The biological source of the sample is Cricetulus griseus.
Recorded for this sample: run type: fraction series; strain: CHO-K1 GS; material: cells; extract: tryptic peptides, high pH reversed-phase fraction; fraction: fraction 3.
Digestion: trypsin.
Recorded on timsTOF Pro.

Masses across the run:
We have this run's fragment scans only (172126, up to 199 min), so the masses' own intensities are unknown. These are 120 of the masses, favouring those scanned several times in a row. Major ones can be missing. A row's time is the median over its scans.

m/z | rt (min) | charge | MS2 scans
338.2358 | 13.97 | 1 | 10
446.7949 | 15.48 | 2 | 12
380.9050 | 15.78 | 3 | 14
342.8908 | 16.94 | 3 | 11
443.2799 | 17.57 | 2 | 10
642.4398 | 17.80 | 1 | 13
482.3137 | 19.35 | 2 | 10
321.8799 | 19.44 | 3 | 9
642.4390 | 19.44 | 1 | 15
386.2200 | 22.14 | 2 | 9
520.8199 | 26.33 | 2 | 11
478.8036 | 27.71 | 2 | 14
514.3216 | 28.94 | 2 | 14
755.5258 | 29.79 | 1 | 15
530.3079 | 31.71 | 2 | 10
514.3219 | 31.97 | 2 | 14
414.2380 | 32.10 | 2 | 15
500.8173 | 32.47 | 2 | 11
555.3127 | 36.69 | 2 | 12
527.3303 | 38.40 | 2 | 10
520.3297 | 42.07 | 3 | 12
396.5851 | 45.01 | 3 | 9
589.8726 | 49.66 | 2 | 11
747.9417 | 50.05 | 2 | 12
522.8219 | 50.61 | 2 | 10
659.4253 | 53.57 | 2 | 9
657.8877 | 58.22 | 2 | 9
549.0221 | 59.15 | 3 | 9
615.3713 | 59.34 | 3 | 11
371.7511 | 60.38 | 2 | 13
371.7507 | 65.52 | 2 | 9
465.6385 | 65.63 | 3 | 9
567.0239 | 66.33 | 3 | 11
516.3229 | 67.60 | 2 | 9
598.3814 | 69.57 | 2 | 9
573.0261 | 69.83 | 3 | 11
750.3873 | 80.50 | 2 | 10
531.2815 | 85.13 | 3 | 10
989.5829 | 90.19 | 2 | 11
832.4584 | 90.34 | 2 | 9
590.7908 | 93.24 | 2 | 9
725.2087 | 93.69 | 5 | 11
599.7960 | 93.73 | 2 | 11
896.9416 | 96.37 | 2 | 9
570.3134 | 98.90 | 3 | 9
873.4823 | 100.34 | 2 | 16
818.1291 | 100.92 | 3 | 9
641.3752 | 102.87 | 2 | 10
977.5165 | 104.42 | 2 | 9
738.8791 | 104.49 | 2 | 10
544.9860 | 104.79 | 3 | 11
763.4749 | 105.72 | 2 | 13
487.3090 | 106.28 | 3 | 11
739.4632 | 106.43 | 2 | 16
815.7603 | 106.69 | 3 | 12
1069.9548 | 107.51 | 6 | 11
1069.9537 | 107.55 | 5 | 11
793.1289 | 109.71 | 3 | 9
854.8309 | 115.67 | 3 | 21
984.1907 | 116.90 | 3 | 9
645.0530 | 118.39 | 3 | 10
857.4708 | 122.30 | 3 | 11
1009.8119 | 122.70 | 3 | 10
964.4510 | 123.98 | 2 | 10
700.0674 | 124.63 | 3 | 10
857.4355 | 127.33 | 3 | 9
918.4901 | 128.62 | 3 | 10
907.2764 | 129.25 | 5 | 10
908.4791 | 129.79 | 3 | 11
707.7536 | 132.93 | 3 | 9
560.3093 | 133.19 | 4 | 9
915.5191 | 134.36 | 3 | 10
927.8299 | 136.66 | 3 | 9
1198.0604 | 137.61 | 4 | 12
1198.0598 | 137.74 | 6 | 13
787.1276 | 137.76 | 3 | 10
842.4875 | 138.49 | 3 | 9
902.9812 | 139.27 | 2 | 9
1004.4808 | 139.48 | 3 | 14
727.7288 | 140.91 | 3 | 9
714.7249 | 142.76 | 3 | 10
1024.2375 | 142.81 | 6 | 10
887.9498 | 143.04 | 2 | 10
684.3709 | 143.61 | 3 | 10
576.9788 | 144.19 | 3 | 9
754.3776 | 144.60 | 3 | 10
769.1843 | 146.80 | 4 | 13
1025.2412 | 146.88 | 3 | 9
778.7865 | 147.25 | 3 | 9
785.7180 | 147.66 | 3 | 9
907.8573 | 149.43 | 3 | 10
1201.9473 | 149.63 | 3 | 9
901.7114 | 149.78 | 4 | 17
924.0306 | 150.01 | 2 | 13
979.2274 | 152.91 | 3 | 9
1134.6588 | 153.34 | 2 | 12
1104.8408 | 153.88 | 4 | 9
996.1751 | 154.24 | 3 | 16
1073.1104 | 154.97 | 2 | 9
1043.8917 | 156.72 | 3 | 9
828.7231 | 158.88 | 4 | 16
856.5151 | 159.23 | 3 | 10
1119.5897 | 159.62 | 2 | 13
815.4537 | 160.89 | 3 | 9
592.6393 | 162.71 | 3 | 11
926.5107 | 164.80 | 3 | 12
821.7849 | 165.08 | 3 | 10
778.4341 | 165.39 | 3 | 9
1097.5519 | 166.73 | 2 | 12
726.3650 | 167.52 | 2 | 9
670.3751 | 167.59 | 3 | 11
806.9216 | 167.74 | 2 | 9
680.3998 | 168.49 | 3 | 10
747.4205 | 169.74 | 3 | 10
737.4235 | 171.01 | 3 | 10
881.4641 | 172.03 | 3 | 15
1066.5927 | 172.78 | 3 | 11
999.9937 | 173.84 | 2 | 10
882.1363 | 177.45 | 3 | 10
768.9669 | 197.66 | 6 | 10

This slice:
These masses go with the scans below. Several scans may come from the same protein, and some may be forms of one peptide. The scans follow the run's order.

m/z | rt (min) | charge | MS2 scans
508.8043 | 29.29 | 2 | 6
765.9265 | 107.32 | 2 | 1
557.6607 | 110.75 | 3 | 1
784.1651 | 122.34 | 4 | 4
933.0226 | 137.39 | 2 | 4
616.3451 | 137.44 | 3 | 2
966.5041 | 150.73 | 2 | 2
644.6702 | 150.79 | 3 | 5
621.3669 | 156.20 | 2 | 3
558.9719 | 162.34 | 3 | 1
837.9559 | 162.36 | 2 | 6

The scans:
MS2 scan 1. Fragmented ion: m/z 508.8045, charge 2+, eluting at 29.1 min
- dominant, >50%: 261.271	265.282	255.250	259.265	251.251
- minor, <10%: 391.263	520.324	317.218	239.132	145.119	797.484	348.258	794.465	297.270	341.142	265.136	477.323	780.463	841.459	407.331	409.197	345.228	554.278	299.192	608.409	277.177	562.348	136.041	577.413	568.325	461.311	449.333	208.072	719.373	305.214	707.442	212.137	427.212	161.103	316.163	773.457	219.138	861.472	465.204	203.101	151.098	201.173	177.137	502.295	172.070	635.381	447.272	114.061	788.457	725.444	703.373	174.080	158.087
Potential peptides: none found

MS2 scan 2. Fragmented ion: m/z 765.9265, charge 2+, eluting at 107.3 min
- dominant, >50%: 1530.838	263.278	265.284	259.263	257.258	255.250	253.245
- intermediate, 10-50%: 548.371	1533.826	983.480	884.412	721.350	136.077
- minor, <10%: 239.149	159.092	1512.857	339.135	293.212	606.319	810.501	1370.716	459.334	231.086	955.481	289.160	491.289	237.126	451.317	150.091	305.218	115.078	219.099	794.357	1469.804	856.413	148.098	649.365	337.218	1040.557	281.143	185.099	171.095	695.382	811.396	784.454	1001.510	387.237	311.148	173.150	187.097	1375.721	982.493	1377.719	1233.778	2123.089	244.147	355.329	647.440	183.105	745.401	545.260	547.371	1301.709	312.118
Potential peptides:
1) [TMTpro]-WDDYVPK[TMTpro] [leaning, 80%]
2) something else [doubtful, 20%]
Source protein: Phosphatidylethanolamine-binding protein 1 (Pebp1, A0A8C2MPJ6), if the peptide is right
Annotated peaks: 451.317 = y1+, 548.371 = y2+, 647.440 = y3+, 810.501 = y4+, 1040.557 = y6+, 491.289 = b1+, 606.319 = b2+, 721.350 = b3+, 884.412 = b4+, 983.480 = b5+, 856.413 = a4+, 955.481 = a5+, 1530.838 = prec+, 136.077 = imm. Y, 159.092 = imm. W

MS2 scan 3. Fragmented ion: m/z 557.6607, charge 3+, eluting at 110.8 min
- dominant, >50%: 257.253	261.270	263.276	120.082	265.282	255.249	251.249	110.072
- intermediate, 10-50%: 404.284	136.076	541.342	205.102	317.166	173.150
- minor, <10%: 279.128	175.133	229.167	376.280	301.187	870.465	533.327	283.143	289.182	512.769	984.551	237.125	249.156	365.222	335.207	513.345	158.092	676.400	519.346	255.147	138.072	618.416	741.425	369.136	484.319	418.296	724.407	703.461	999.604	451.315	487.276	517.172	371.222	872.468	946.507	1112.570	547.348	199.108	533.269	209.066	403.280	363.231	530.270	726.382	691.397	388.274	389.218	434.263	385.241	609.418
Potential peptides:
1) [TMTpro]-VHFLEEQVLPR [tentative, 55%]
2) something else [tentative, 45%]
Source protein: UDP-GlcNAc:betaGal beta-1,3-N-acetylglucosaminyltransferase-like protein 1 (H671_7g18590, A0A061I2R0), if the peptide is right
Annotated peaks: 484.319 = y4+, 741.425 = y6+, 371.222 = y6++, 870.465 = y7+, 404.284 = b1+, 541.342 = b2+, 158.092 = y1-NH3+, 255.147 = y2-NH3+, 724.407 = y6-NH3+, 691.397 = b9-H2O++, 513.345 = a2+, 110.072 = imm. H, 120.082 = imm. F

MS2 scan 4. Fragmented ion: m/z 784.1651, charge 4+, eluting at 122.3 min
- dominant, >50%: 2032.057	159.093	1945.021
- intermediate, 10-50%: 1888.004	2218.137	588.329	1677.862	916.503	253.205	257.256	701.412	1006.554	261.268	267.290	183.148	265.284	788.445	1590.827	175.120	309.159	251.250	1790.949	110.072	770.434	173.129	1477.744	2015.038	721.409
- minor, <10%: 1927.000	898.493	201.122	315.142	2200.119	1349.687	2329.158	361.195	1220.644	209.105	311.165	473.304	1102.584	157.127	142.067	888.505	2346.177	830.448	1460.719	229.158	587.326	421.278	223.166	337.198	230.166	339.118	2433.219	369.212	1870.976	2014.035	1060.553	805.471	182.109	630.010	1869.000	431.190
Potential peptides:
1) [TMTpro]-PADISQWSGPLSLQEVDERPQHALR [confident, 99%]
Source protein: Phosphatidylethanolamine-binding protein 1 (Pebp1, A0A8C2MPJ6)
Annotated peaks: 175.120 = y1+, 721.409 = y6+, 1006.554 = y8+, 1220.644 = y10+, 1349.687 = y11+, 1477.744 = y12+, 1590.827 = y13+, 1677.862 = y14+, 1790.949 = y15+, 1888.004 = y16+, 630.010 = y16+++, 1945.021 = y17+, 2032.057 = y18+, 2218.137 = y19+, 2346.177 = y20+, 2433.219 = y21+, 473.304 = b2+, 588.329 = b3+, 701.412 = b4+, 788.445 = b5+, 916.503 = b6+, 1102.584 = b7+, 1460.719 = y12-NH3+, 1870.976 = y16-NH3+, 1927.000 = y17-H2O+, 2014.035 = y18-H2O+, 2015.038 = y18-NH3+, 2200.119 = y19-H2O+, 2329.158 = y20-NH3+, 770.434 = b5-H2O+, 898.493 = b6-H2O+, 888.505 = a6+, 173.129 = internal IS-CO, 201.122 = internal IS, 209.105 = internal HA, 315.142 = internal QW, 110.072 = imm. H, 159.093 = imm. W

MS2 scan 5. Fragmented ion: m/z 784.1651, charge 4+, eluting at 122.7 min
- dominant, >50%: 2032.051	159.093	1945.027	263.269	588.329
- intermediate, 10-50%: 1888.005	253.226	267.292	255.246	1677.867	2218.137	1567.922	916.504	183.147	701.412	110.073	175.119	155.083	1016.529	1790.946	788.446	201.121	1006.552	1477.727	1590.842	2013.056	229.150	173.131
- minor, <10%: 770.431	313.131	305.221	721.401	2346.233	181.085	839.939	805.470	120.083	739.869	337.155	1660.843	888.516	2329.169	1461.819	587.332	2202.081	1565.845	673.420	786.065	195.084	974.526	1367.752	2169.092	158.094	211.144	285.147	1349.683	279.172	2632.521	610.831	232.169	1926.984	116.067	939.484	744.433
The same precursor as scan 4 and at about the same time. The peaks in common include scan 4's y12+, y13+, y14+, y15+, y16+, y17+, y18+ and y19+.
Potential peptides:
1) [TMTpro]-PADISQWSGPLSLQEVDERPQHALR [confident, 99%]
Source protein: Phosphatidylethanolamine-binding protein 1 (Pebp1, A0A8C2MPJ6)
Annotated peaks: 175.119 = y1+, 721.401 = y6+, 1006.552 = y8+, 610.831 = y10++, 1349.683 = y11+, 1477.727 = y12+, 1590.842 = y13+, 1677.867 = y14+, 1790.946 = y15+, 1888.005 = y16+, 1945.027 = y17+, 2032.051 = y18+, 1016.529 = y18++, 2218.137 = y19+, 588.329 = b3+, 701.412 = b4+, 788.446 = b5+, 916.504 = b6+, 2013.056 = b16+, 158.094 = y1-NH3+, 1660.843 = y14-NH3+, 1926.984 = y17-H2O+, 2329.169 = y20-NH3+, 770.431 = b5-H2O+, 673.420 = a4+, 155.083 = internal GP, 183.147 = internal PL-CO, 201.121 = internal IS, 211.144 = internal PL, 110.073 = imm. H, 159.093 = imm. W

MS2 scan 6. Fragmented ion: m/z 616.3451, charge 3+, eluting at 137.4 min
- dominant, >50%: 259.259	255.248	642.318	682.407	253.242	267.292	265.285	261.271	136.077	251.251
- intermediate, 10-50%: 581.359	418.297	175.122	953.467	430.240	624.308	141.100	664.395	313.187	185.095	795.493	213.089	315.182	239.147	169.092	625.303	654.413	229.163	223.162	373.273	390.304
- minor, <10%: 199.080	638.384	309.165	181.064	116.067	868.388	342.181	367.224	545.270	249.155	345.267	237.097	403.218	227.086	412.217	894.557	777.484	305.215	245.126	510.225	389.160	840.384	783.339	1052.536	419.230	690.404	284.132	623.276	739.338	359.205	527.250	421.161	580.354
Potential peptides:
1) [TMTpro]-LYTLVLTD[Dehydrated]PDAPSR [tentative, 50%]
2) [TMTpro]-LYTLVLT[Dehydrated]DPDAPSR [tentative, 40%]
Same sequence; the site is what is uncertain.
Source protein: Phosphatidylethanolamine-binding protein 1 (Pebp1, A0A8C2MPJ6)
Annotated peaks (first sequence): 175.122 = y1+, 359.205 = y3+, 430.240 = y4+, 545.270 = y5+, 642.318 = y6+, 739.338 = y7+, 840.384 = y8+, 953.467 = y9+, 1052.536 = y10+, 418.297 = b1+, 581.359 = b2+, 682.407 = b3+, 795.493 = b4+, 894.557 = b5+, 245.126 = y2-NH3+, 342.181 = y3-NH3+, 527.250 = y5-H2O+, 624.308 = y6-H2O+, 625.303 = y6-NH3+, 664.395 = b3-H2O+, 777.484 = b4-H2O+, 390.304 = a1+, 654.413 = a3+, 136.077 = imm. Y, 305.215 = tag ion

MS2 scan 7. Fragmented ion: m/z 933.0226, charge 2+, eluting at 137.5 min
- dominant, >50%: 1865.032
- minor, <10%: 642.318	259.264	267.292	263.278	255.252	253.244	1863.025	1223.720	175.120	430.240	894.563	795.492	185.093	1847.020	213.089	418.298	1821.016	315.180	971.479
Potential peptides:
1) [TMTpro]-LYTLVLTDPDAPSR [fairly confident, 90%]
Source protein: Phosphatidylethanolamine-binding protein 1 (Pebp1, A0A8C2MPJ6)
Annotated peaks: 175.120 = y1+, 430.240 = y4+, 642.318 = y6+, 971.479 = y9+, 418.298 = b1+, 795.492 = b4+, 894.563 = b5+, 1223.720 = b8+, 1865.032 = prec+

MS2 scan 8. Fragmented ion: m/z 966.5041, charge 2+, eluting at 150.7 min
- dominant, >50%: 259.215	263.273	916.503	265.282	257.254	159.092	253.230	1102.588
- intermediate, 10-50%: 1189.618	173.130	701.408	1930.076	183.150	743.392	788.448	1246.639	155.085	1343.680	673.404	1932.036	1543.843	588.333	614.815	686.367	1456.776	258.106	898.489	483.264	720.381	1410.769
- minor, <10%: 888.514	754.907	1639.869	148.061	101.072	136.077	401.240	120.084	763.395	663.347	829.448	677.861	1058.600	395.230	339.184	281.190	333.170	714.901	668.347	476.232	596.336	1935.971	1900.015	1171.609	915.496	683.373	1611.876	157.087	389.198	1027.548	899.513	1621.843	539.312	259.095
Relative to scan 4, this peptide measures about 1201.64 Da lighter. The peaks in common include scan 4's b3+, b4+, b5+, b6+ and b7+. Shifted by that mass: that scan's y13+ to 389.198 (y3+ here), y14+ to 476.232 (y4+ here), y16+ to 686.367 (y6+ here), y17+ to 743.392 (y7+ here).
Potential peptides:
1) [TMTpro]-PADISQWSGPLSLQE [confident, 99%]
Source protein: Phosphatidylethanolamine-binding protein 1 (Pebp1, A0A8C2MPJ6)
Annotated peaks: 148.061 = y1+, 389.198 = y3+, 476.232 = y4+, 686.367 = y6+, 743.392 = y7+, 588.333 = b3+, 701.408 = b4+, 788.448 = b5+, 916.503 = b6+, 1102.588 = b7+, 1189.618 = b8+, 1246.639 = b9+, 1343.680 = b10+, 1456.776 = b11+, 258.106 = y2-H2O+, 259.095 = y2-NH3+, 898.489 = b6-H2O+, 1171.609 = b8-H2O+, 1639.869 = b13-NH3+, 888.514 = a6+, 101.072 = imm. Q, 159.092 = imm. W

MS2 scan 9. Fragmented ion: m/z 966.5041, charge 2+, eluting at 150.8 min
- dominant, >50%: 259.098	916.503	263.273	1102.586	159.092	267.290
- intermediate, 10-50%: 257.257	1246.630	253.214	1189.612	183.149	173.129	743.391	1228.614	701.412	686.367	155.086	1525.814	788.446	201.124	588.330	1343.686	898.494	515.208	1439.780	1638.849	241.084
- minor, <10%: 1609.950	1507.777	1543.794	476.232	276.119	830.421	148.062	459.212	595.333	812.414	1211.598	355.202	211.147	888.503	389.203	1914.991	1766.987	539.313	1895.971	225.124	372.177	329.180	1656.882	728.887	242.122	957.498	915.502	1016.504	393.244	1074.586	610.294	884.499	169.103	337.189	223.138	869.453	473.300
Same precursor as scan 8 and at about the same time. Shared peaks include that scan's b8+, b9+, b10+, y1+, y3+, y4+, y6+ and y7+.
Potential peptides:
1) [TMTpro]-PADISQWSGPLSLQE [confident, 99%]
Source protein: Phosphatidylethanolamine-binding protein 1 (Pebp1, A0A8C2MPJ6)
Annotated peaks: 148.062 = y1+, 276.119 = y2+, 389.203 = y3+, 476.232 = y4+, 686.367 = y6+, 743.391 = y7+, 830.421 = y8+, 1016.504 = y9+, 473.300 = b2+, 588.330 = b3+, 701.412 = b4+, 788.446 = b5+, 916.503 = b6+, 1102.586 = b7+, 1189.612 = b8+, 1246.630 = b9+, 1343.686 = b10+, 1543.794 = b12+, 1656.882 = b13+, 372.177 = y3-NH3+, 459.212 = y4-NH3+, 812.414 = y8-H2O+, 898.494 = b6-H2O+, 1228.614 = b9-H2O+, 1525.814 = b12-H2O+, 1638.849 = b13-H2O+, 888.503 = a6+, 1074.586 = a7+, 957.498 = prec-H2O++, 173.129 = internal IS-CO, 201.124 = internal IS, 329.180 = internal ISQ, 539.313 = internal PLSLQ, 159.092 = imm. W

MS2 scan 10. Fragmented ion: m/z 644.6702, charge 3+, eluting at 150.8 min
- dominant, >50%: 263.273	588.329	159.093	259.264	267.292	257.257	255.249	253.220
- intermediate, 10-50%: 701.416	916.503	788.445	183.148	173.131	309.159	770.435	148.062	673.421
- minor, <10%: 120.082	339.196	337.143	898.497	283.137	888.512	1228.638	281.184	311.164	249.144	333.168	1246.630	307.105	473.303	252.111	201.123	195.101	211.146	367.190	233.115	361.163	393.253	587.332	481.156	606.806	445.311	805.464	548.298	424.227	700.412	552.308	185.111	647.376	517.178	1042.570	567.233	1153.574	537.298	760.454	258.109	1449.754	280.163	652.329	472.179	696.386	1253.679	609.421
The same neutral mass as scan 8, in a different charge state and at about the same time. Shared peaks include that scan's b3+, b4+, b5+, b6+, b9+ and y1+.
Potential peptides:
1) [TMTpro]-PADISQWSGPLSLQE [confident, 99%]
Source protein: Phosphatidylethanolamine-binding protein 1 (Pebp1, A0A8C2MPJ6)
Annotated peaks: 148.062 = y1+, 473.303 = b2+, 588.329 = b3+, 701.416 = b4+, 788.445 = b5+, 916.503 = b6+, 1246.630 = b9+, 258.109 = y2-H2O+, 770.435 = b5-H2O+, 898.497 = b6-H2O+, 445.311 = a2+, 673.421 = a4+, 760.454 = a5+, 888.512 = a6+, 159.093 = imm. W

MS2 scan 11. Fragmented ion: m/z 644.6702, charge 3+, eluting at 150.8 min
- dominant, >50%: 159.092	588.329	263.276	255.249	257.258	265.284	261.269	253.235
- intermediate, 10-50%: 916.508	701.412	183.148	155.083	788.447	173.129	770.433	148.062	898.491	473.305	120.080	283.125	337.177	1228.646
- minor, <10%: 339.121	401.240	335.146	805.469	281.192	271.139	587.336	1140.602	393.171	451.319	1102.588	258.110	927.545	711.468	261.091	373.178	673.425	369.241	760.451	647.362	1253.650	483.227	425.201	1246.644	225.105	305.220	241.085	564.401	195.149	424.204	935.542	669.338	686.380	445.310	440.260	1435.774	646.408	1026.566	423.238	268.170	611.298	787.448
Same precursor as scan 10 and at about the same time. Shared peaks include that scan's b2+, b3+, b4+, b5+, b6+, b9+ and y1+.
Potential peptides:
1) [TMTpro]-PADISQWSGPLSLQE [confident, 99%]
Source protein: Phosphatidylethanolamine-binding protein 1 (Pebp1, A0A8C2MPJ6)
Annotated peaks: 148.062 = y1+, 686.380 = y6+, 473.305 = b2+, 588.329 = b3+, 701.412 = b4+, 788.447 = b5+, 916.508 = b6+, 1102.588 = b7+, 1246.644 = b9+, 258.110 = y2-H2O+, 669.338 = y6-NH3+, 770.433 = b5-H2O+, 898.491 = b6-H2O+, 1228.646 = b9-H2O+, 445.310 = a2+, 673.425 = a4+, 760.451 = a5+, 159.092 = imm. W

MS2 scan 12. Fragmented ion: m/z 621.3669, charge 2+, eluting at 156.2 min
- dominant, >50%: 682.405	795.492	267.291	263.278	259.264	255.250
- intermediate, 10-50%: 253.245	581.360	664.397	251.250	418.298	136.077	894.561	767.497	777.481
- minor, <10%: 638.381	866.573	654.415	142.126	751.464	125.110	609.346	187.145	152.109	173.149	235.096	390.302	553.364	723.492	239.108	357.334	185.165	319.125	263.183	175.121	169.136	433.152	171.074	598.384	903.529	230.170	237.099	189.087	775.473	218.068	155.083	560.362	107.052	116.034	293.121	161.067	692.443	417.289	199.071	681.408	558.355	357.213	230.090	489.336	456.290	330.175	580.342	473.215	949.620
Compared with scan 7, the neutral mass is about 623.31 Da lighter. Recurring here: that scan's b1+, b4+ and b5+.
Potential peptides:
1) [TMTpro]-LYTLVLTD [leaning, 65%]
2) [TMTpro]-LYTLVITD [doubtful, 30%]
The I/L forms fit the peaks equally well.
Source protein: Phosphatidylethanolamine-binding protein 1 (Pebp1, A0A8C2MPJ6)
Annotated peaks (first sequence): 418.298 = b1+, 581.360 = b2+, 682.405 = b3+, 795.492 = b4+, 894.561 = b5+, 116.034 = y1-H2O+, 664.397 = b3-H2O+, 777.481 = b4-H2O+, 390.302 = a1+, 553.364 = a2+, 654.415 = a3+, 767.497 = a4+, 136.077 = imm. Y

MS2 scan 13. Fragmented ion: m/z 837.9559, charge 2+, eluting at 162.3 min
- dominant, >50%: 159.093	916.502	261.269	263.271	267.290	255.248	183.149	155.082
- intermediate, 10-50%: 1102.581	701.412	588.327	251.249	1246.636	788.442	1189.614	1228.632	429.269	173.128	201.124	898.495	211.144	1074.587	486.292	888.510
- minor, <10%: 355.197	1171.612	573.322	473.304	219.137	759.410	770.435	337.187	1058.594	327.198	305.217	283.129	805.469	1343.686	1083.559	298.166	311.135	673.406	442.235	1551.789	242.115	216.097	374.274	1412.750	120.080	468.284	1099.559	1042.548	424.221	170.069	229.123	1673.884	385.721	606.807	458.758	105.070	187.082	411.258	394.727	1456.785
Against scan 10, this peptide measures about 257.09 Da lighter. Recurring here: that scan's b2+, b3+, b4+, b5+, b6+ and b9+.
Potential peptides:
1) [TMTpro]-PADISQWSGPLSL [confident, 99%]
Source protein: Phosphatidylethanolamine-binding protein 1 (Pebp1, A0A8C2MPJ6)
Annotated peaks: 429.269 = y4+, 486.292 = y5+, 573.322 = y6+, 473.304 = b2+, 588.327 = b3+, 701.412 = b4+, 788.442 = b5+, 916.502 = b6+, 1102.581 = b7+, 1189.614 = b8+, 1246.636 = b9+, 1343.686 = b10+, 1456.785 = b11+, 201.124 = y2-H2O+, 411.258 = y4-H2O+, 468.284 = y5-H2O+, 770.435 = b5-H2O+, 898.495 = b6-H2O+, 1171.612 = b8-H2O+, 1228.632 = b9-H2O+, 374.274 = a1+, 888.510 = a6+, 1074.587 = a7+, 155.082 = internal GP, 183.149 = internal PL-CO, 211.144 = internal PL, 216.097 = internal SQ, 242.115 = internal SGP, 355.197 = internal SGPL, 159.093 = imm. W

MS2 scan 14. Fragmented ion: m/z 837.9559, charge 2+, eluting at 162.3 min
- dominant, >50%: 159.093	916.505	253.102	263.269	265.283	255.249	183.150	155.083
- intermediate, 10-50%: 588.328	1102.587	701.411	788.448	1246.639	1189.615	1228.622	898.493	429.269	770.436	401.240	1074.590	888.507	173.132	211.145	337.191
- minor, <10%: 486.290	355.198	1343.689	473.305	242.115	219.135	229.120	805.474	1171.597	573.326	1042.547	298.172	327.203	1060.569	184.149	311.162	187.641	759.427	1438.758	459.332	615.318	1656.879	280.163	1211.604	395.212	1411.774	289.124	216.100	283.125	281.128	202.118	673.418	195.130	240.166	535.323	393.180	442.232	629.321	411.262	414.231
Same precursor as scan 13 and at about the same time. Shared peaks include that scan's b6+, b7+, b8+, b9+, b10+, y4+, y5+ and y6+.
Potential peptides:
1) [TMTpro]-PADISQWSGPLSL [confident, 99%]
Source protein: Phosphatidylethanolamine-binding protein 1 (Pebp1, A0A8C2MPJ6)
Annotated peaks: 219.135 = y2+, 429.269 = y4+, 486.290 = y5+, 573.326 = y6+, 473.305 = b2+, 588.328 = b3+, 701.411 = b4+, 788.448 = b5+, 916.505 = b6+, 1102.587 = b7+, 1189.615 = b8+, 1246.639 = b9+, 1343.689 = b10+, 411.262 = y4-H2O+, 770.436 = b5-H2O+, 898.493 = b6-H2O+, 1171.597 = b8-H2O+, 1228.622 = b9-H2O+, 1438.758 = b11-H2O+, 673.418 = a4+, 888.507 = a6+, 1074.590 = a7+, 155.083 = internal GP, 183.150 = internal PL-CO, 211.145 = internal PL, 229.120 = internal DI, 242.115 = internal SGP, 355.198 = internal SGPL, 159.093 = imm. W

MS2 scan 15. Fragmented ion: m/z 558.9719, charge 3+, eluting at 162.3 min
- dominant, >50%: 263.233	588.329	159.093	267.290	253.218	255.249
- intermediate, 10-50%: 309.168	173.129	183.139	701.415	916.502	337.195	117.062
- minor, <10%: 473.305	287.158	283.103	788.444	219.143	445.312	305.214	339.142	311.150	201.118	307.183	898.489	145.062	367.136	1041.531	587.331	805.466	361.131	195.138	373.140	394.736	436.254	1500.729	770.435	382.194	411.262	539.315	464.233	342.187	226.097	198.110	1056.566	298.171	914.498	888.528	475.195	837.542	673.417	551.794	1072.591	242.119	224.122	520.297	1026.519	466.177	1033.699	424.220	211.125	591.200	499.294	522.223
Same neutral mass as scan 13, in a different charge state and at about the same time. Shared peaks include scan 13's b2+, b3+, b4+, b5+ and b6+.
Potential peptides:
1) [TMTpro]-PADISQWSGPLSL [leaning, 75%]
2) something else [doubtful, 25%]
Source protein: Phosphatidylethanolamine-binding protein 1 (Pebp1, A0A8C2MPJ6), if the peptide is right
Annotated peaks: 473.305 = b2+, 588.329 = b3+, 701.415 = b4+, 788.444 = b5+, 916.502 = b6+, 411.262 = y4-H2O+, 770.435 = b5-H2O+, 898.489 = b6-H2O+, 445.312 = a2+, 673.417 = a4+, 159.093 = imm. W, 305.214 = tag ion

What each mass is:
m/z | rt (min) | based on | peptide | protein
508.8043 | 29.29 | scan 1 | unknown | -
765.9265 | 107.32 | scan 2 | [TMTpro]-WDDYVPK[TMTpro] (uncertain) | Pebp1, if the peptide is right
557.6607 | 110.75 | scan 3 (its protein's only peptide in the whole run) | [TMTpro]-VHFLEEQVLPR (uncertain) | UDP-GlcNAc:betaGal beta-1,3-N-acetylglucosaminyltransferase-like protein 1 (A0A061I2R0), if the peptide is right (rests on one peptide)
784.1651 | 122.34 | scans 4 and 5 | [TMTpro]-PADISQWSGPLSLQEVDERPQHALR | Pebp1
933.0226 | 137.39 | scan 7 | [TMTpro]-LYTLVLTDPDAPSR | Pebp1
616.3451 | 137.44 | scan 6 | [TMTpro]-LYTLVLTD[Dehydrated]PDAPSR (site uncertain) | Pebp1
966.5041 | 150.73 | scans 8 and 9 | [TMTpro]-PADISQWSGPLSLQE | Pebp1
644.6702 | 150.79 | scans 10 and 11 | [TMTpro]-PADISQWSGPLSLQE | Pebp1
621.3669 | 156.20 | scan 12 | [TMTpro]-LYTLVLTD (I or L uncertain) | Pebp1
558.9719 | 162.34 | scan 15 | [TMTpro]-PADISQWSGPLSL (uncertain) | Pebp1, if the peptide is right
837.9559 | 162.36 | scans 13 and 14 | [TMTpro]-PADISQWSGPLSL | Pebp1

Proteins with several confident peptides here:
- Scans 4, 5, 6, 7, 8, 9, 10, 11, 12, 13 and 14: 5 peptides of Phosphatidylethanolamine-binding protein 1 (Pebp1, A0A8C2MPJ6). These scans cover residues 2-26 and 63-76 of its 207 residues. Scans 2 and 15 may belong here too.